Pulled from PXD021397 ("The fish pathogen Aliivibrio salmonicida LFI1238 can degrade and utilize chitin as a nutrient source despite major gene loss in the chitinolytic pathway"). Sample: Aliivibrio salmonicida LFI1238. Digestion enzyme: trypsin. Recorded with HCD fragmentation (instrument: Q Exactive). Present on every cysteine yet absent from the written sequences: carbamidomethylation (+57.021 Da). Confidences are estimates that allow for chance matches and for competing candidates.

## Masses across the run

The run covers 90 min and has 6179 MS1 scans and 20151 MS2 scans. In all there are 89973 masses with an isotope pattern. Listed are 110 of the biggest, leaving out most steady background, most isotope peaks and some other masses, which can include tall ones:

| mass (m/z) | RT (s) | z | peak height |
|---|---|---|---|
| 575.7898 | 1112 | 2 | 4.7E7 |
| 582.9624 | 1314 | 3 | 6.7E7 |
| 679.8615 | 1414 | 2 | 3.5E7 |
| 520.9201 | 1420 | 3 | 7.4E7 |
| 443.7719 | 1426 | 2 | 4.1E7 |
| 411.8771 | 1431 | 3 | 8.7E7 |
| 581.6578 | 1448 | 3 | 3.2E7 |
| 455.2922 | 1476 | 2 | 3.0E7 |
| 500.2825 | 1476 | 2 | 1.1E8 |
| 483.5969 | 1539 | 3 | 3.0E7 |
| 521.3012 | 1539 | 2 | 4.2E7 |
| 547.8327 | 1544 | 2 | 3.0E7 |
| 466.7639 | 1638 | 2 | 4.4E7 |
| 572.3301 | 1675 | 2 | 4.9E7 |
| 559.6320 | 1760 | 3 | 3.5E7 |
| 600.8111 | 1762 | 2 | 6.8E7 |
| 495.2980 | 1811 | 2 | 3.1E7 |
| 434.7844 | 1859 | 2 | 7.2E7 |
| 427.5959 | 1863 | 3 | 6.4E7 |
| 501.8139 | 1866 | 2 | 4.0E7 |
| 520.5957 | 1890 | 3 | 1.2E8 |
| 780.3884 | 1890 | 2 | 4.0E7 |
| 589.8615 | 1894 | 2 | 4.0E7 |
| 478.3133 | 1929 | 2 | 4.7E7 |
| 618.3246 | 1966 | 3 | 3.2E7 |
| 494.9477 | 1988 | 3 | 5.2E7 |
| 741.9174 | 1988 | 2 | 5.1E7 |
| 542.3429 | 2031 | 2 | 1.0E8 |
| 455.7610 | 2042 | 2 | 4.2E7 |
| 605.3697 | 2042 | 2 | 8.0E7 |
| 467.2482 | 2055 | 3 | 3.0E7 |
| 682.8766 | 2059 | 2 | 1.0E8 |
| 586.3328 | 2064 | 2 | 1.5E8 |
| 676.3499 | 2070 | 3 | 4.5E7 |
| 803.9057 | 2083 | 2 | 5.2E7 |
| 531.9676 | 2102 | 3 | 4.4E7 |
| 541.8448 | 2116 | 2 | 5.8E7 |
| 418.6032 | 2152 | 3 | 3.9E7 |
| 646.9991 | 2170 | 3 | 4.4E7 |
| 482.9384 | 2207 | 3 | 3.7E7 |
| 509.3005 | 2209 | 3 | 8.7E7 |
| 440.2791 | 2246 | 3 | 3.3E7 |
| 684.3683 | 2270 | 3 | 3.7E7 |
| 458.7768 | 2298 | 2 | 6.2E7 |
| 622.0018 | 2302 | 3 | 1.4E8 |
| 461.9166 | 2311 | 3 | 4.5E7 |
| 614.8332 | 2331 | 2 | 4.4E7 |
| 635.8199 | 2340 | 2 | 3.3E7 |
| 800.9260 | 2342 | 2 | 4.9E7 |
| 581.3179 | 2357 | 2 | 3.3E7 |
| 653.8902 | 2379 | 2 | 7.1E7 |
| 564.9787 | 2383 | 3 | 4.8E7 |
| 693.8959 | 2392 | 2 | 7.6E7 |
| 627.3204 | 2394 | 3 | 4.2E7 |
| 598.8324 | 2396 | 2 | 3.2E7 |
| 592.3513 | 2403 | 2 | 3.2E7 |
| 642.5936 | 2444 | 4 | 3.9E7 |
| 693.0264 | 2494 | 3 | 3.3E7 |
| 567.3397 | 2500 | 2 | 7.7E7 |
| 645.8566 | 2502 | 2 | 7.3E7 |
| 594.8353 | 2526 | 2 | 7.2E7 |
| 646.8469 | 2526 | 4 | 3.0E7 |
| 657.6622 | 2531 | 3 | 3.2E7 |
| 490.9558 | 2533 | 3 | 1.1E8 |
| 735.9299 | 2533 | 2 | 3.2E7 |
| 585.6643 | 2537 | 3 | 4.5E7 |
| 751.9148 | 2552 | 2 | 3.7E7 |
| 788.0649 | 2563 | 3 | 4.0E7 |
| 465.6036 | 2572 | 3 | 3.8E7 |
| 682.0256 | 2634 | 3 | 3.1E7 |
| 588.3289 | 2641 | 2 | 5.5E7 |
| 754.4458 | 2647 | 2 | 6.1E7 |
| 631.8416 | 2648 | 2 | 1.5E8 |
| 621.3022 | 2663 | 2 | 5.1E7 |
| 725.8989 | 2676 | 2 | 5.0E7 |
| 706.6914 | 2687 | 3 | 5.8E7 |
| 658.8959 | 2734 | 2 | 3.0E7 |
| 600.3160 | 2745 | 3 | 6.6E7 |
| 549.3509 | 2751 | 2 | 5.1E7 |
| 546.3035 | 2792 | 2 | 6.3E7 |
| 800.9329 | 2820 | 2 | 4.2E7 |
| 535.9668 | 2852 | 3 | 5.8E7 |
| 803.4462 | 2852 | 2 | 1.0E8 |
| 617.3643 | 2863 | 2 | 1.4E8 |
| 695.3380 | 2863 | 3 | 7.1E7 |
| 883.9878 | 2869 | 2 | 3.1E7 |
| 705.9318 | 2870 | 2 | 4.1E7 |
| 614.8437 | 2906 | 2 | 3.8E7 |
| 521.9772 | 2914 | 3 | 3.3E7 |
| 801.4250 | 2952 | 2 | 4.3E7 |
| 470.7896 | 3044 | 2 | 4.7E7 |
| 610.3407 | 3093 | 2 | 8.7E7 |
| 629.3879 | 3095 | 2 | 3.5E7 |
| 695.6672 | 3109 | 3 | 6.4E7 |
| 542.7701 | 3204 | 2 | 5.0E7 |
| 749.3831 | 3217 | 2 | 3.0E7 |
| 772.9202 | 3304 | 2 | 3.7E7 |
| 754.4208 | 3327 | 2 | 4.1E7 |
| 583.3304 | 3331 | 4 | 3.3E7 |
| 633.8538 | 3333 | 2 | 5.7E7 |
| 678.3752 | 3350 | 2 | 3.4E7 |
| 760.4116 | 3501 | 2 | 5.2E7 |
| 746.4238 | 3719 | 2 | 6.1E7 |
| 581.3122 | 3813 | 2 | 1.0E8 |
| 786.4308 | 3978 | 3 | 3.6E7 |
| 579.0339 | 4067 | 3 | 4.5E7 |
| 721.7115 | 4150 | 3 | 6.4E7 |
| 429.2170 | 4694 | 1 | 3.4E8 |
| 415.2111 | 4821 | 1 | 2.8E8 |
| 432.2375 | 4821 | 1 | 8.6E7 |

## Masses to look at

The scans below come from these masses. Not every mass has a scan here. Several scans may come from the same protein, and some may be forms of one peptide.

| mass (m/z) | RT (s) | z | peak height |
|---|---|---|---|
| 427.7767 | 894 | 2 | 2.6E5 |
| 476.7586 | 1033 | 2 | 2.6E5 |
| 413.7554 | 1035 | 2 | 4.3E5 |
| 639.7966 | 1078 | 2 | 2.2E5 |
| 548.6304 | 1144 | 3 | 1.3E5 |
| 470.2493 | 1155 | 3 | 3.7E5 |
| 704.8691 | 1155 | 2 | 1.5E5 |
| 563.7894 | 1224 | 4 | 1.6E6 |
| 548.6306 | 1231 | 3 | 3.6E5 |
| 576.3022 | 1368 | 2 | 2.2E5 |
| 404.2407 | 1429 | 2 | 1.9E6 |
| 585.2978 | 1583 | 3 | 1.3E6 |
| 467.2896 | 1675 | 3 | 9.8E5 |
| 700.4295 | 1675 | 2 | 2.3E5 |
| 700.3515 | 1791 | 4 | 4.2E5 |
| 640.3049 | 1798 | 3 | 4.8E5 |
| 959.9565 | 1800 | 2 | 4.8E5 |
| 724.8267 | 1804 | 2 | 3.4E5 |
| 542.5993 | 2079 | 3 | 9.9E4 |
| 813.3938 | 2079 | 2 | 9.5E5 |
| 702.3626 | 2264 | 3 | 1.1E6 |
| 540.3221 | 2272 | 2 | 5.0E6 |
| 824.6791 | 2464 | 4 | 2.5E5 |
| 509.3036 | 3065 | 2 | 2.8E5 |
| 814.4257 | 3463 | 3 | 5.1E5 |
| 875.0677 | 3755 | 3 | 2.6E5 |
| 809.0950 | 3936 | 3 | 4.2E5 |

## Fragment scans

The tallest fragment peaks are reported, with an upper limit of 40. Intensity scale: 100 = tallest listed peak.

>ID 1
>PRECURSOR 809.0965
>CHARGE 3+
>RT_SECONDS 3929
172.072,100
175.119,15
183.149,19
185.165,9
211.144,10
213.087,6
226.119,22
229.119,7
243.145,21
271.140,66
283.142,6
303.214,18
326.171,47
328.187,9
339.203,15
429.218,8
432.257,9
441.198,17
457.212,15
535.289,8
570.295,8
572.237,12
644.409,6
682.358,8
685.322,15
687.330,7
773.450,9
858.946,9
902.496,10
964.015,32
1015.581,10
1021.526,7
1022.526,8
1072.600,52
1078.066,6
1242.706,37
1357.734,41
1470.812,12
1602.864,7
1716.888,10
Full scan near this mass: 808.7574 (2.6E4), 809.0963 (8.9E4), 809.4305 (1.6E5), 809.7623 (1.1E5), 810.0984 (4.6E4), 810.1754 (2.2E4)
Explained peaks: 175.119 = y1 | 303.214 = y2 | 432.257 = y3 | 644.409 = y5 | 773.450 = y6 | 902.496 = y7 | 1015.581 = y8 | 1072.600 = y9 | 1242.706 = y11 | 1357.734 = y12 | 1470.812 = y13 | 1716.888 = y15 | 858.946 = y15^2 | 964.015 = y17^2 | 1021.526 = y18^2 | 1078.066 = y19^2 | 172.072 = b2 | 271.140 = b3 | 243.145 = a3 | 183.149 = int PI-CO | 211.144 = int PI | 213.087 = int DP | 229.119 = int LD | 326.171 = int LDP | 328.187 = int VLD | 441.198 = int DPID | 457.212 = int PIDM | 570.295 = int PIDMI | 685.322 = int PIDMID
Shortlist:
1. GNVLDPIDMIDGIGLEELVEKR [99%]

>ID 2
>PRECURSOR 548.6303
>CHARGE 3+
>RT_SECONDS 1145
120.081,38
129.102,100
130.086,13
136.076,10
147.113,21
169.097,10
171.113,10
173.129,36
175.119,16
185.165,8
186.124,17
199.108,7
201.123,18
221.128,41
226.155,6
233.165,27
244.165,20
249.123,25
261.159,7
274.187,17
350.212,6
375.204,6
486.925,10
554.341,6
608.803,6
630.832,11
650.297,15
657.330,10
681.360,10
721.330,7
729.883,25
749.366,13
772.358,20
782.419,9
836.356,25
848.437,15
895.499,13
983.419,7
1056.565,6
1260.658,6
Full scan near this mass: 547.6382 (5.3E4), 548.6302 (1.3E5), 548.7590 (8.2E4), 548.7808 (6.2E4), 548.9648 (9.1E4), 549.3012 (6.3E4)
Explained peaks: 147.113 = y1 | 244.165 = y2 | 350.212 = y6^2 | 1056.565 = y9 | 1260.658 = y11 | 630.832 = y11^2 | 681.360 = y12^2 | 729.883 = y13^2 | 486.925 = y13^3 | 186.124 = b2 | 221.128 = b5^2 | 129.102 = y1-H2O | 130.086 = y1-NH3 | 226.155 = y2-H2O | 169.097 = b2-NH3 | 120.081 = immonium F
Shortlist:
1. GKPTGFLEN[+0.9840]GRELPK [85%]
2. none of these [15%]

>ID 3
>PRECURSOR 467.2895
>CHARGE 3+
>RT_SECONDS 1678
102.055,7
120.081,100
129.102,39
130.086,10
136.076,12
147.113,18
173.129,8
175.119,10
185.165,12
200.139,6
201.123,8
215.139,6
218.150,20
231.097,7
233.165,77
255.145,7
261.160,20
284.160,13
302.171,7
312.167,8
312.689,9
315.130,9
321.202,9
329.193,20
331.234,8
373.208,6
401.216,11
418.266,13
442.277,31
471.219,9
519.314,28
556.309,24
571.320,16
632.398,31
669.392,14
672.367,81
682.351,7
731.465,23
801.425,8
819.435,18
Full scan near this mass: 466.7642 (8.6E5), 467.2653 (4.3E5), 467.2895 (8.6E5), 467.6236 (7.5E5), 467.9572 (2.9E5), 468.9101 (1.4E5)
Explained peaks: 147.113 = y1 | 218.150 = y2 | 331.234 = y3 | 418.266 = y4 | 519.314 = y5 | 632.398 = y6 | 731.465 = y7 | 556.309 = b5 | 669.392 = b6 | 129.102 = y1-H2O | 130.086 = y1-NH3 | 200.139 = y2-H2O | 201.123 = y2-NH3 | 284.160 = int LTS-H2O | 302.171 = int LTS | 315.130 = int ANE | 373.208 = int TSLA | 102.055 = immonium E
Shortlist:
1. IKANEIVLTSLAK [99%]
Probably co-isolated: LFTELGPR [z=2] - 175.119 = y1 | 261.160 = b2 | 329.193 = y3 | 442.277 = y4 | 571.320 = y5 | 672.367 = y6 | 819.435 = y7

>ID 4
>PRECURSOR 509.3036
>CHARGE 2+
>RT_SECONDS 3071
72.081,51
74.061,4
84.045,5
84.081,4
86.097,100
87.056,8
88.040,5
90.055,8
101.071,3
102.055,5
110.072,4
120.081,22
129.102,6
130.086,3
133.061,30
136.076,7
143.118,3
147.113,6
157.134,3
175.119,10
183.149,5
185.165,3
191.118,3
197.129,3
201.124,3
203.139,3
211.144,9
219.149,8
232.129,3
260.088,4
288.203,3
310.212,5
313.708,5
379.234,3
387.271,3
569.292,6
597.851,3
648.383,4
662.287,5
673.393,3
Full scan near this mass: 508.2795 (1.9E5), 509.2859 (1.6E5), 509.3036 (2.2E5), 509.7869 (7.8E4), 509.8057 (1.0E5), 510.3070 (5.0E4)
Explained peaks: none made
Shortlist: unidentified

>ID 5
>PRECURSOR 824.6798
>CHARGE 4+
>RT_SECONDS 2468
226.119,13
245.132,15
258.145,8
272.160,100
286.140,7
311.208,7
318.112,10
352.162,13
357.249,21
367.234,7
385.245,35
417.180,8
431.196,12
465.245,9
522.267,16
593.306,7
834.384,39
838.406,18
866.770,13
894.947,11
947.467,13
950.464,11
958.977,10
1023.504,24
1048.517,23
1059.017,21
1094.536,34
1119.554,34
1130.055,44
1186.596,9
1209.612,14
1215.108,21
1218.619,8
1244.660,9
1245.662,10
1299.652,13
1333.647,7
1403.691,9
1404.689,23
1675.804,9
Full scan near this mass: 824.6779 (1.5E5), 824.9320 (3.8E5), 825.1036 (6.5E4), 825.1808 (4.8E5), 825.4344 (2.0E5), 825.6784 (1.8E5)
Explained peaks: 1023.504 = y8 | 1209.612 = y10 | 1403.691 = y12 | 1675.804 = y15 | 838.406 = y15^2 | 894.947 = y16^2 | 958.977 = y17^2 | 1059.017 = y19^2 | 1094.536 = y20^2 | 1130.055 = y21^2 | 1186.596 = y22^2 | 1215.108 = y23^2 | 272.160 = b3 | 385.245 = b4 | 258.145 = y2-H2O | 950.464 = y17-NH3^2 | 367.234 = b4-H2O | 357.249 = a4 | 226.119 = int GPA
Shortlist:
1. TVAIIGSGPAGLAAAEQINSAGHSVTVFERDEK [90%]
Probably co-isolated: IMADVATLGSELDDAK [z=2] - 245.132 = b2 | 431.196 = b4 | 834.384 = y8 | 947.467 = y9 | 1048.517 = y10 | 1119.554 = y11 | 1218.619 = y12 | 1333.647 = y13 | 1404.689 = y14

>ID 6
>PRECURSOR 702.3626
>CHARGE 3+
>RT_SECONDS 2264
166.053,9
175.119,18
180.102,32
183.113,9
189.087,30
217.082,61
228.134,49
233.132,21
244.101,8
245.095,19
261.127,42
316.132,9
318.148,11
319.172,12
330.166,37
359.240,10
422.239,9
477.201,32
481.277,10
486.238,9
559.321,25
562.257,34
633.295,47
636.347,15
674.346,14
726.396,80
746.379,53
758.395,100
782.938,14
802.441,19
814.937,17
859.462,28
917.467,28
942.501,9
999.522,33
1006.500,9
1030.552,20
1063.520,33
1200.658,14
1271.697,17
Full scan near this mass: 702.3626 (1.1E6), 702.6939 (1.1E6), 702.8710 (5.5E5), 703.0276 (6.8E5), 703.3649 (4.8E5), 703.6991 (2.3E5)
Explained peaks: 175.119 = y1 | 359.240 = y3 | 559.321 = y5 | 674.346 = y6 | 802.441 = y7 | 917.467 = y8 | 1030.552 = y9 | 1200.658 = y11 | 1271.697 = y12 | 636.347 = y12^2 | 758.395 = y14^2 | 814.937 = y15^2 | 217.082 = b2 | 330.166 = b3 | 477.201 = b4 | 726.396 = y14-CH4SO^2 | 782.938 = y15-CH4SO^2 | 189.087 = a2 | 233.132 = int LM[+15.9949]-CO | 245.095 = int PM[+15.9949] | 261.127 = int LM[+15.9949] | 316.132 = int PM[+15.9949]A | 486.238 = int PM[+15.9949]AGL
Shortlist:
1. SELM[+15.9949]IPM[+15.9949]AGLIDKDAELAR [99%]

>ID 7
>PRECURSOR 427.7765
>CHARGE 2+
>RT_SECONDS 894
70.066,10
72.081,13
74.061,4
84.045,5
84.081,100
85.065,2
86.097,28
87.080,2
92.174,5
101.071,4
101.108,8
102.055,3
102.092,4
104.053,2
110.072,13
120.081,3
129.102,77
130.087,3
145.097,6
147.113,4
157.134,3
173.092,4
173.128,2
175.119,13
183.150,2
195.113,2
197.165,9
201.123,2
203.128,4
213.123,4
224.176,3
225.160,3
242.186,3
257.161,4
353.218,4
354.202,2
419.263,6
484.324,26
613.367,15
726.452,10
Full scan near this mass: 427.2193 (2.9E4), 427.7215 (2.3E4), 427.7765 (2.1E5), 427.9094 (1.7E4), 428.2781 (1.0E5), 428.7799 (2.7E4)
Explained peaks: 175.119 = y1 | 484.324 = y4 | 613.367 = y5 | 726.452 = y6 | 242.186 = b2 | 257.161 = y2-NH3 | 224.176 = b2-H2O | 225.160 = b2-NH3 | 353.218 = b3-H2O | 354.202 = b3-NH3 | 101.108 = a1 | 419.263 = p-NH3^2 | 70.066 = immonium P | 72.081 = immonium V | 84.045 = immonium E-H2O | 84.081 = immonium K-NH3 | 86.097 = immonium L/I | 102.055 = immonium E
Shortlist:
1. KLEPIVR [99%]

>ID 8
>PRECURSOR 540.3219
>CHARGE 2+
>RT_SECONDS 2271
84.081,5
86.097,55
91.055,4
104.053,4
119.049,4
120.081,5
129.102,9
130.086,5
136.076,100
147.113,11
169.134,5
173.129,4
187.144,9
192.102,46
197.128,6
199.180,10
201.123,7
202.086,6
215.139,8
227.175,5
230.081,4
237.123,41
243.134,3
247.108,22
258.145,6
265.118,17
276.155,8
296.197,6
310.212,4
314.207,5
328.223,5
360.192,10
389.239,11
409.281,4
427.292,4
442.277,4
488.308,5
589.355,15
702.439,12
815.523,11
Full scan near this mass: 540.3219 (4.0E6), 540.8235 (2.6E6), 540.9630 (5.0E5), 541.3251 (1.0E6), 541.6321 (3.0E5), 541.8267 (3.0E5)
Explained peaks: 147.113 = y1 | 276.155 = y2 | 389.239 = y3 | 488.308 = y4 | 589.355 = y5 | 702.439 = y6 | 815.523 = y7 | 265.118 = b2 | 129.102 = y1-H2O | 130.086 = y1-NH3 | 258.145 = y2-H2O | 247.108 = b2-H2O | 360.192 = b3-H2O | 237.123 = a2 | 173.129 = int TV-CO | 187.144 = int TL-CO | 197.128 = int TL-H2O | 199.180 = int LI-CO | 201.123 = int TV | 215.139 = int TL | 227.175 = int LI | 243.134 = int LE | 296.197 = int ITV-H2O | 310.212 = int TLI-H2O | 314.207 = int ITV | 328.223 = int TLI | 427.292 = int LITV | 84.081 = immonium K-NH3 | 86.097 = immonium L/I | 136.076 = immonium Y
Shortlist:
1. YTLITVLEK [99%]

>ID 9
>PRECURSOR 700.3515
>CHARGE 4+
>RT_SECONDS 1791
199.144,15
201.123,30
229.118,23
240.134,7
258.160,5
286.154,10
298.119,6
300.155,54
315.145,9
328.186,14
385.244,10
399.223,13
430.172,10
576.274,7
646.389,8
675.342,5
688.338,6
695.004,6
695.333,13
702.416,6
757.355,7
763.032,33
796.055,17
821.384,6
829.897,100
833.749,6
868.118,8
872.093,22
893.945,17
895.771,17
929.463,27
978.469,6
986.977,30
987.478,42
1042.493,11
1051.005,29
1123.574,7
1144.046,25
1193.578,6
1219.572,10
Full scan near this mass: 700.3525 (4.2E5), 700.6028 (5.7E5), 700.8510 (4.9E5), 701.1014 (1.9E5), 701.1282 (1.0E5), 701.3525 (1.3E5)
Explained peaks: 576.274 = y5 | 675.342 = y6 | 1219.572 = y11 | 688.338 = y12^2 | 829.897 = y15^2 | 893.945 = y16^2 | 929.463 = y17^2 | 986.977 = y18^2 | 1051.005 = y19^2 | 1144.046 = y20^2 | 763.032 = y20^3 | 1193.578 = y21^2 | 796.055 = y21^3 | 833.749 = y22^3 | 872.093 = y23^3 | 895.771 = y24^3 | 300.155 = b3 | 286.154 = y2-H2O | 821.384 = y15-NH3^2 | 978.469 = y18-NH3^2 | 1042.493 = y19-NH3^2 | 1123.574 = b10-NH3 | 201.123 = int DI-CO | 229.118 = int DI | 315.145 = int WQ | 328.186 = int DIV | 399.223 = int ADIV | 430.172 = int WQD | 987.478 = y18^2+i
Shortlist:
1. IADIVWQDAKPGERPGFNEVANSER [99%]

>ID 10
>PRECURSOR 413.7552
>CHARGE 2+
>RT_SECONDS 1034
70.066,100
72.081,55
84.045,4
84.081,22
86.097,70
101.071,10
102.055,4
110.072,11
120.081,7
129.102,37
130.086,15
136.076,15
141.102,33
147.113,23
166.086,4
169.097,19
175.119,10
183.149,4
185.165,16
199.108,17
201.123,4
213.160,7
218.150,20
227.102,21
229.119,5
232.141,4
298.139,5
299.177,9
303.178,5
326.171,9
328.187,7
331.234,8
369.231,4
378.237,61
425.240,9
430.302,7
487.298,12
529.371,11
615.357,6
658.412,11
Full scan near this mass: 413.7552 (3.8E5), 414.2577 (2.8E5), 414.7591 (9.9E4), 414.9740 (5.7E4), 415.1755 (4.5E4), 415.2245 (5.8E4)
Explained peaks: 147.113 = y1 | 218.150 = y2 | 331.234 = y3 | 430.302 = y4 | 529.371 = y5 | 658.412 = y6 | 378.237 = y7^2 | 169.097 = b2 | 298.139 = b3 | 129.102 = y1-H2O | 130.086 = y1-NH3 | 201.123 = y2-NH3 | 369.231 = y7-H2O^2 | 141.102 = a2 | 185.165 = int VI-CO | 199.108 = int PE-CO | 213.160 = int VI | 227.102 = int PE | 229.119 = int EV | 326.171 = int PEV | 328.187 = int EVV | 425.240 = int PEVV | 70.066 = immonium P | 72.081 = immonium V | 84.045 = immonium E-H2O | 84.081 = immonium K-NH3 | 86.097 = immonium L/I | 102.055 = immonium E
Shortlist:
1. APEVVIAK [99%]

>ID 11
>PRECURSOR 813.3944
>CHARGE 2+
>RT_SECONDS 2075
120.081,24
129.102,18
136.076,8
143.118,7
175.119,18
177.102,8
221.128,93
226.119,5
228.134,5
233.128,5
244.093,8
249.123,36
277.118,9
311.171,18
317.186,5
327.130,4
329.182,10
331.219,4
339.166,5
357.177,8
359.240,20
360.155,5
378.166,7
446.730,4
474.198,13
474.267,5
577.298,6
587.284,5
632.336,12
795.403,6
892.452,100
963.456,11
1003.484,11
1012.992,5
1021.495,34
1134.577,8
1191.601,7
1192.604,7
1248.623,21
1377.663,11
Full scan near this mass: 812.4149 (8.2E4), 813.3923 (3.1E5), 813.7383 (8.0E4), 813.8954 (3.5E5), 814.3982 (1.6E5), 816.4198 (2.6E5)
Explained peaks: 175.119 = y1 | 359.240 = y3 | 474.267 = y4 | 632.336 = y6 | 795.403 = y7 | 892.452 = y8 | 446.730 = y8^2 | 1021.495 = y9 | 1134.577 = y10 | 1191.601 = y11 | 1248.623 = y12 | 1377.663 = y13 | 249.123 = b2 | 378.166 = b3 | 1003.484 = y9-H2O | 360.155 = b3-H2O | 474.198 = b5-H2O | 587.284 = b6-H2O | 221.128 = a2 | 228.134 = int GGI | 244.093 = int EGG | 277.118 = int FE | 357.177 = int EGGI | 120.081 = immonium F | 136.076 = immonium Y | 1192.604 = y11+i
Shortlist:
1. TFEGGIEPYGTDALR [99%]

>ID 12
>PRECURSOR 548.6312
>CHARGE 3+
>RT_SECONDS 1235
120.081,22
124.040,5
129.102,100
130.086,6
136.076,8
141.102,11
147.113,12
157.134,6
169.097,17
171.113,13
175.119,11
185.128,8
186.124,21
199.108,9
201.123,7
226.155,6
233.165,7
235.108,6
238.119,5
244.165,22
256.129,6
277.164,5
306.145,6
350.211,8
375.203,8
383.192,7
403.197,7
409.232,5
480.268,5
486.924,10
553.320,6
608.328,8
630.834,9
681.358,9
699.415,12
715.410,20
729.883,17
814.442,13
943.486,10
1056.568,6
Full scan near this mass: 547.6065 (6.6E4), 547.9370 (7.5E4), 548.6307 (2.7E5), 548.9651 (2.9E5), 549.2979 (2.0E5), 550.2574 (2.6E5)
The same precursor as scan 2. The peaks in common include scan 2's y1, y2, y6^2, y9, y11^2, y12^2, y13^2 and y13^3.
Explained peaks: 147.113 = y1 | 244.165 = y2 | 699.415 = y6 | 350.211 = y6^2 | 814.442 = y7 | 943.486 = y8 | 1056.568 = y9 | 630.834 = y11^2 | 681.358 = y12^2 | 729.883 = y13^2 | 486.924 = y13^3 | 186.124 = b2 | 129.102 = y1-H2O | 130.086 = y1-NH3 | 226.155 = y2-H2O | 169.097 = b2-NH3 | 238.119 = int PTG-H2O | 256.129 = int PTG | 306.145 = int TGF | 403.197 = int PTGF | 120.081 = immonium F
Shortlist:
1. GKPTGFLEN[+0.9840]GRELPK [99%]

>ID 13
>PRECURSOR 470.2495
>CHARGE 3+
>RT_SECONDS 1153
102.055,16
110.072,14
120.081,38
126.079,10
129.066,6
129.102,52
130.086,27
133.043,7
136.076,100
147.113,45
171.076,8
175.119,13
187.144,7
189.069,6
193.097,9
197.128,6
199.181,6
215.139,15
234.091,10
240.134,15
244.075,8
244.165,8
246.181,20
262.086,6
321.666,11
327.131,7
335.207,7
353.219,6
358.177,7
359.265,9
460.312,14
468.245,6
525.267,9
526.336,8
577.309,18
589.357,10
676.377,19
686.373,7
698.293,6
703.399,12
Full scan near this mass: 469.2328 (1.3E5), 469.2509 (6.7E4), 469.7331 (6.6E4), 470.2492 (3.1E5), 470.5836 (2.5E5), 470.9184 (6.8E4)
Explained peaks: 147.113 = y1 | 246.181 = y2 | 359.265 = y3 | 460.312 = y4 | 589.357 = y5 | 703.399 = y6 | 129.102 = y1-H2O | 130.086 = y1-NH3 | 686.373 = y6-NH3 | 240.134 = b2-H2O | 353.219 = b3-H2O | 468.245 = b4-H2O | 525.267 = b5-H2O | 102.055 = a1 | 187.144 = int TL-CO | 197.128 = int TL-H2O | 215.139 = int TL | 136.076 = immonium Y
Shortlist:
1. EKLDGYNETLVK [99%]

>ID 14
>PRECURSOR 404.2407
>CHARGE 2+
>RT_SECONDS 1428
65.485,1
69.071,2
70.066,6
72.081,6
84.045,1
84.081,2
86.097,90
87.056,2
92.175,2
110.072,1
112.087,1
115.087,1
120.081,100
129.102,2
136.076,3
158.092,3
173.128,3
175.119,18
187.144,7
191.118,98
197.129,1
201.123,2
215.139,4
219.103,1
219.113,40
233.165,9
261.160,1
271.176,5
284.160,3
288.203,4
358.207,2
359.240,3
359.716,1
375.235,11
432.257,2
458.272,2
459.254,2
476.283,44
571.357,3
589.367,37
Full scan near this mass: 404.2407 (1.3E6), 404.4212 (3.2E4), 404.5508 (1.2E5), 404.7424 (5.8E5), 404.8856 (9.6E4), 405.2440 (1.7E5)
Explained peaks: 175.119 = y1 | 288.203 = y2 | 375.235 = y3 | 476.283 = y4 | 589.367 = y5 | 219.113 = b2 | 158.092 = y1-NH3 | 271.176 = y2-NH3 | 358.207 = y3-NH3 | 458.272 = y4-H2O | 459.254 = y4-NH3 | 571.357 = y5-H2O | 359.716 = y6-H2O^2 | 191.118 = a2 | 173.128 = int SI-CO | 187.144 = int IT-CO | 197.129 = int IT-H2O | 201.123 = int SI | 215.139 = int IT | 233.165 = int FI-CO | 261.160 = int FI | 86.097 = immonium L/I | 112.087 = immonium R-NH3 | 120.081 = immonium F
Shortlist:
1. AFITSIR [99%]

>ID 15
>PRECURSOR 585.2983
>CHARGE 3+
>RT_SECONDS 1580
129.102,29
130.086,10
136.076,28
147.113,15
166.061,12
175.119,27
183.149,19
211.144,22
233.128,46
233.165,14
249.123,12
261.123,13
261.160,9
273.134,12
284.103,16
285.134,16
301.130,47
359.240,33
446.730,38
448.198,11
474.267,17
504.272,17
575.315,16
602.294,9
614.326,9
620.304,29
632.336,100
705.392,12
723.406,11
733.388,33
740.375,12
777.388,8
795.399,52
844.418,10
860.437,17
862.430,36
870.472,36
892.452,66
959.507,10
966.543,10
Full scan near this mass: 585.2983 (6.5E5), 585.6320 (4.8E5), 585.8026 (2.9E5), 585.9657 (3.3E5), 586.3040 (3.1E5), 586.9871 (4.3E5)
Against scan 11, this peptide measures about 128.10 Da heavier. Recurring here: that scan's y1, y3, y4, y6, y7, y8 and y8^2.
Explained peaks: 175.119 = y1 | 359.240 = y3 | 474.267 = y4 | 575.315 = y5 | 632.336 = y6 | 795.399 = y7 | 892.452 = y8 | 446.730 = y8^2 | 620.304 = b6 | 733.388 = b7 | 862.430 = b8 | 614.326 = y6-H2O | 777.388 = y7-H2O | 602.294 = b6-H2O | 844.418 = b8-H2O | 705.392 = a7 | 233.128 = int PY-CO | 249.123 = int TF | 261.123 = int PY | 136.076 = immonium Y
Shortlist:
1. KTFEGGIEPYGTDALR [99%]

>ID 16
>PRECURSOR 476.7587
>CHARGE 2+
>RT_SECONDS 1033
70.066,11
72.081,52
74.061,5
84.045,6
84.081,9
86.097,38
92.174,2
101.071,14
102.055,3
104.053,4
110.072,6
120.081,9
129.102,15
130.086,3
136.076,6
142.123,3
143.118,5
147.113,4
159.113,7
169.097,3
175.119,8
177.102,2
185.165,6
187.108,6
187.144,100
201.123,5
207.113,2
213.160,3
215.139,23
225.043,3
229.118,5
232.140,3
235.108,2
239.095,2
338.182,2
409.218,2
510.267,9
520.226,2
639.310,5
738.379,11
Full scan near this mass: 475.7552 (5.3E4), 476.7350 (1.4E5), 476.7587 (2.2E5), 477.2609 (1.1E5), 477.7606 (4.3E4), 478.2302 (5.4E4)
Explained peaks: 175.119 = y1 | 338.182 = y2 | 409.218 = y3 | 510.267 = y4 | 639.310 = y5 | 738.379 = y6 | 215.139 = b2 | 74.061 = a1 | 187.144 = a2 | 185.165 = int IV-CO | 201.123 = int VE-CO | 207.113 = int AY-CO | 213.160 = int IV | 229.118 = int VE | 235.108 = int AY | 72.081 = immonium V | 84.045 = immonium E-H2O | 86.097 = immonium L/I | 102.055 = immonium E | 136.076 = immonium Y
Shortlist:
1. TIVETAYR [99%]

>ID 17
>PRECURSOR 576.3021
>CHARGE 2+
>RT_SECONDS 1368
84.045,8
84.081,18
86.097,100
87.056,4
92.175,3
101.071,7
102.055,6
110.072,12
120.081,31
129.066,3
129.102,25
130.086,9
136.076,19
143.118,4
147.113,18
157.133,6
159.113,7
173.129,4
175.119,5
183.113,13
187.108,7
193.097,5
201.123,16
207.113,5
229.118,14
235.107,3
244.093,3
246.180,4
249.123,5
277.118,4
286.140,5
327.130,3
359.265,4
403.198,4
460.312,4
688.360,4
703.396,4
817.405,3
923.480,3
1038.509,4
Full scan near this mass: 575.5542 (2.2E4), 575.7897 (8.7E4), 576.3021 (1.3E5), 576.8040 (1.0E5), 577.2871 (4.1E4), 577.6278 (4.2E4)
Relative to scan 13, the neutral mass is about 257.14 Da lighter. Shared peaks include scan 13's y1, y2, y3, y4 and y6.
Explained peaks: 147.113 = y1 | 246.180 = y2 | 359.265 = y3 | 460.312 = y4 | 703.396 = y6 | 923.480 = y8 | 1038.509 = y9 | 229.118 = b2 | 286.140 = b3 | 129.102 = y1-H2O | 130.086 = y1-NH3 | 201.123 = a2 | 244.093 = int NE | 84.045 = immonium E-H2O | 84.081 = immonium K-NH3 | 86.097 = immonium L/I | 87.056 = immonium N | 102.055 = immonium E | 136.076 = immonium Y
Shortlist:
1. LDGYNETLVK [99%]

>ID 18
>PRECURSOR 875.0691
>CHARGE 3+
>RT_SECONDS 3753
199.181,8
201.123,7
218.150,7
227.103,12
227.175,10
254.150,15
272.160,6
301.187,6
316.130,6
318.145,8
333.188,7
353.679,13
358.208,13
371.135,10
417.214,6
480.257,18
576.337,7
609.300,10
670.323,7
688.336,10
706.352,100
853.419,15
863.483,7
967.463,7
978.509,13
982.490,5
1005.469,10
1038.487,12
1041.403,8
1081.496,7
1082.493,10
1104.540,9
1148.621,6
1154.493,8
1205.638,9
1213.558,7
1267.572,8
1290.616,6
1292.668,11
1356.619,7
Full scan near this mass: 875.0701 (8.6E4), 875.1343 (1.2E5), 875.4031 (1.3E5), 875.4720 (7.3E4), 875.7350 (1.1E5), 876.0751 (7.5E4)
Explained peaks: 333.188 = y3 | 480.257 = y4 | 609.300 = y5 | 706.352 = y6 | 353.679 = y6^2 | 853.419 = y7 | 967.463 = y8 | 1081.496 = y9 | 1356.619 = y12 | 1041.403 = b8 | 1154.493 = b9 | 1267.572 = b10 | 688.336 = y6-H2O | 371.135 = b3-H2O | 199.181 = int IL-CO | 201.123 = int LS | 227.103 = int PE | 227.175 = int IL | 316.130 = int WE
Shortlist:
1. DSWEEAWHILSSTNNFPEFTGR [90%]
Probably co-isolated: QLMTDVPYGVLLSGGLDSSITSAVAK [z=3] - 218.150 = y2 | 576.337 = y6 | 863.483 = y9 | 978.509 = y10 | 1005.469 = b9 | 1104.540 = b10 | 1148.621 = y12 | 1205.638 = y13 | 1292.668 = y14

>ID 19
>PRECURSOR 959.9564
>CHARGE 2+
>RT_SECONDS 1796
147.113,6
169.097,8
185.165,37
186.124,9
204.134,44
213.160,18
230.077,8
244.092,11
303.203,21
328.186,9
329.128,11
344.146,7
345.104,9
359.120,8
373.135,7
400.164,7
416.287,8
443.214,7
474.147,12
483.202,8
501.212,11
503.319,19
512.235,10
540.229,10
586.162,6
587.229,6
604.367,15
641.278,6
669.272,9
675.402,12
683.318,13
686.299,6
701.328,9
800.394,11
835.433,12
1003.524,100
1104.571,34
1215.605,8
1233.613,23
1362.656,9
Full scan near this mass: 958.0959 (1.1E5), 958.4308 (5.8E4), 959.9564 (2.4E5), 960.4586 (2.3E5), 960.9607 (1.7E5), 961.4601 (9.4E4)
Explained peaks: 147.113 = y1 | 204.134 = y2 | 303.203 = y3 | 416.287 = y4 | 503.319 = y5 | 604.367 = y6 | 675.402 = y7 | 835.433 = y8 | 1003.524 = y10 | 1104.571 = y11 | 1233.613 = y12 | 1362.656 = y13 | 213.160 = b2 | 328.186 = b3 | 443.214 = b4 | 686.299 = b6 | 186.124 = y2-H2O | 1215.605 = y12-H2O | 540.229 = b5-NH3 | 669.272 = b6-NH3 | 185.165 = a2 | 169.097 = int PA | 230.077 = int DN | 244.092 = int NE | 329.128 = int PAC | 344.146 = int LDD | 345.104 = int DDN | 359.120 = int DNE | 373.135 = int NEE | 400.164 = int PACA | 474.147 = int DDNE | 501.212 = int PACAT
Shortlist:
1. VLDDNEETPACATSLVGK [99%]

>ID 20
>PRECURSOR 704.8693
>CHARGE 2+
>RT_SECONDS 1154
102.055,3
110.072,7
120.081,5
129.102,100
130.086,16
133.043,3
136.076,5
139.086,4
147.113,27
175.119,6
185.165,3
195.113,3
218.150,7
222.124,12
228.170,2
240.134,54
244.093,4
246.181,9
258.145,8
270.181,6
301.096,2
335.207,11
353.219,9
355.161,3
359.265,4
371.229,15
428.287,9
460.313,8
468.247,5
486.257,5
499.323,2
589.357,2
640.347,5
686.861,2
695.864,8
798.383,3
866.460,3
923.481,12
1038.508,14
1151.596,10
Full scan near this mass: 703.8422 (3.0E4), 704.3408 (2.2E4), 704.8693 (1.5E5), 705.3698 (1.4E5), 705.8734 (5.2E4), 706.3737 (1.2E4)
The same neutral mass as scan 13, at another charge and at about the same time. The peaks in common include scan 13's y1, y2, y3, y4 and y5.
Explained peaks: 147.113 = y1 | 246.181 = y2 | 359.265 = y3 | 460.313 = y4 | 589.357 = y5 | 866.460 = y7 | 923.481 = y8 | 1038.508 = y9 | 1151.596 = y10 | 640.347 = y11^2 | 258.145 = b2 | 371.229 = b3 | 486.257 = b4 | 129.102 = y1-H2O | 130.086 = y1-NH3 | 228.170 = y2-H2O | 240.134 = b2-H2O | 353.219 = b3-H2O | 468.247 = b4-H2O | 102.055 = a1 | 695.864 = p-H2O^2 | 244.093 = int NE | 136.076 = immonium Y
Shortlist:
1. EKLDGYNETLVK [99%]

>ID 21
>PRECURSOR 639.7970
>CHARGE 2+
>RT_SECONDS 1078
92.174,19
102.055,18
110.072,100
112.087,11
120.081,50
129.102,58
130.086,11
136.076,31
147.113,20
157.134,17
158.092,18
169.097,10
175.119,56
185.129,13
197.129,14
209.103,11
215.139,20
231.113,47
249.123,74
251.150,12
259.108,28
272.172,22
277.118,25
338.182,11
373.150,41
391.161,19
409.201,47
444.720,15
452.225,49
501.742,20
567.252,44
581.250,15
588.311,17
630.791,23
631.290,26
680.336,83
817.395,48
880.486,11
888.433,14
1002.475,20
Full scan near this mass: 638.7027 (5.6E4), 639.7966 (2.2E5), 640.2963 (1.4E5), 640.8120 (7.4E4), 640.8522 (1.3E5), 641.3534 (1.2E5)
Explained peaks: 175.119 = y1 | 338.182 = y2 | 452.225 = y3 | 567.252 = y4 | 680.336 = y5 | 817.395 = y6 | 409.201 = y6^2 | 888.433 = y7 | 444.720 = y7^2 | 1002.475 = y8 | 501.742 = y8^2 | 277.118 = b2 | 391.161 = b3 | 158.092 = y1-NH3 | 259.108 = b2-H2O | 373.150 = b3-H2O | 581.250 = b5-H2O | 102.055 = a1 | 249.123 = a2 | 630.791 = p-H2O^2 | 209.103 = int AH | 251.150 = int HL | 110.072 = immonium H | 112.087 = immonium R-NH3 | 120.081 = immonium F | 136.076 = immonium Y | 631.290 = p-H2O^2+i
Shortlist:
1. EFNAHLDNYR [99%]

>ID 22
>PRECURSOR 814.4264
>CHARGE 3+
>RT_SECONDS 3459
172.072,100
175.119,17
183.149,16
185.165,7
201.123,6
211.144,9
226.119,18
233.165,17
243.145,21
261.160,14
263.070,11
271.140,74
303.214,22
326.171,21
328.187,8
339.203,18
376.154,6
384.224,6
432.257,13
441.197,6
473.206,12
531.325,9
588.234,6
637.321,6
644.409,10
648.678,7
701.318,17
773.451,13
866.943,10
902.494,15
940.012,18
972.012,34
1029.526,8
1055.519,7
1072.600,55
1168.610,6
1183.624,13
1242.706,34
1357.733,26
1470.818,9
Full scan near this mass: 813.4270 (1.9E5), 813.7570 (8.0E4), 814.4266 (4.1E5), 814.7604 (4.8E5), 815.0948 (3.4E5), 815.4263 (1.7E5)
Compared with scan 1, the neutral mass is about 15.99 Da heavier. The peaks in common include scan 1's y3, y5, y6, y7, y9, y11, y12 and y13. Shifted by that mass, divided by the ion's charge: that scan's y15^2 to 866.943, y17^2 to 972.012, y18^2 to 1029.526.
Explained peaks: 175.119 = y1 | 303.214 = y2 | 432.257 = y3 | 531.325 = y4 | 644.409 = y5 | 773.451 = y6 | 902.494 = y7 | 1072.600 = y9 | 1242.706 = y11 | 1357.733 = y12 | 1470.818 = y13 | 866.943 = y15^2 | 972.012 = y17^2 | 1029.526 = y18^2 | 172.072 = b2 | 271.140 = b3 | 384.224 = b4 | 940.012 = y17-CH4SO^2 | 1183.624 = y21-H2O^2 | 243.145 = a3 | 183.149 = int PI-CO | 211.144 = int PI | 263.070 = int DM[+15.9949] | 326.171 = int LDP | 328.187 = int VLD | 376.154 = int IDM[+15.9949] | 441.197 = int DPID | 473.206 = int PIDM[+15.9949] | 701.318 = int PIDM[+15.9949]ID
Shortlist:
1. GNVLDPIDM[+15.9949]IDGIGLEELVEKR [99%]

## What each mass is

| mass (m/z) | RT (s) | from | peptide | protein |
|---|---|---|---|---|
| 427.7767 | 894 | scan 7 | KLEPIVR | Glutamate synthase, small subunit (B6EKZ5) |
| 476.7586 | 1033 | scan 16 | TIVETAYR | Glutamate synthase, small subunit (B6EKZ5) |
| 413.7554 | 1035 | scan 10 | APEVVIAK | valS |
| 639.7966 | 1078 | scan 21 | EFNAHLDNYR | valS |
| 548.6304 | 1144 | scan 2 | GKPTGFLEN[+0.9840]GRELPK | Glutamate synthase, small subunit (B6EKZ5) |
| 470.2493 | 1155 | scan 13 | EKLDGYNETLVK | valS |
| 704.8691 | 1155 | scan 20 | EKLDGYNETLVK | valS |
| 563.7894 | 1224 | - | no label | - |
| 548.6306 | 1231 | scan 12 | GKPTGFLEN[+0.9840]GRELPK | Glutamate synthase, small subunit (B6EKZ5) |
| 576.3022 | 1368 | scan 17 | LDGYNETLVK | valS |
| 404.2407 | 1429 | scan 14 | AFITSIR | valS |
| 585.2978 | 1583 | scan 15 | KTFEGGIEPYGTDALR | valS |
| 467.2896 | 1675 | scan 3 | IKANEIVLTSLAK | valS |
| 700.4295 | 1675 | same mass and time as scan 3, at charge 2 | IKANEIVLTSLAK | valS |
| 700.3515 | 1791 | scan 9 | IADIVWQDAKPGERPGFNEVANSER | Glutamate synthase, small subunit (B6EKZ5) |
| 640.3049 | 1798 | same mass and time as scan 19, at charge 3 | VLDDNEETPACATSLVGK | valS |
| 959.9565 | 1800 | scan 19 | VLDDNEETPACATSLVGK | valS |
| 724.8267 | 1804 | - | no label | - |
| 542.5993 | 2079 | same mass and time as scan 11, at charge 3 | TFEGGIEPYGTDALR | valS |
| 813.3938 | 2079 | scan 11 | TFEGGIEPYGTDALR | valS |
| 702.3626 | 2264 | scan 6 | SELM[+15.9949]IPM[+15.9949]AGLIDKDAELAR | valS |
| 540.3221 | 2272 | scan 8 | YTLITVLEK | valS |
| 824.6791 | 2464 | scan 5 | TVAIIGSGPAGLAAAEQINSAGHSVTVFERDEK | Glutamate synthase, small subunit (B6EKZ5) |
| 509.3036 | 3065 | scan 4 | no label | - |
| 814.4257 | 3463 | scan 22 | GNVLDPIDM[+15.9949]IDGIGLEELVEKR | valS |
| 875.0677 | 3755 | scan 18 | DSWEEAWHILSSTNNFPEFTGR | Glutamate synthase, small subunit (B6EKZ5) |
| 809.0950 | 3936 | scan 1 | GNVLDPIDMIDGIGLEELVEKR | valS |

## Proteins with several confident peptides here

- Scans 1, 3, 6, 8, 10, 11, 13, 14, 15, 17, 19, 20, 21 and 22: 12 peptides of Valine--tRNA ligase (valS, B6EMT0). These scans cover residues 560-581, 600-615, 688-697, 738-746, 804-810, 839-851, 857-893, 921-928 and 931-942 of its 953 residues.
- Scans 2, 5, 7, 9, 12, 16 and 18: 6 peptides of Glutamate synthase, small subunit (VSAL_I2563, B6EKZ5). These scans cover residues 2-23, 75-96, 123-130, 146-178 and 370-394 of its 490 residues.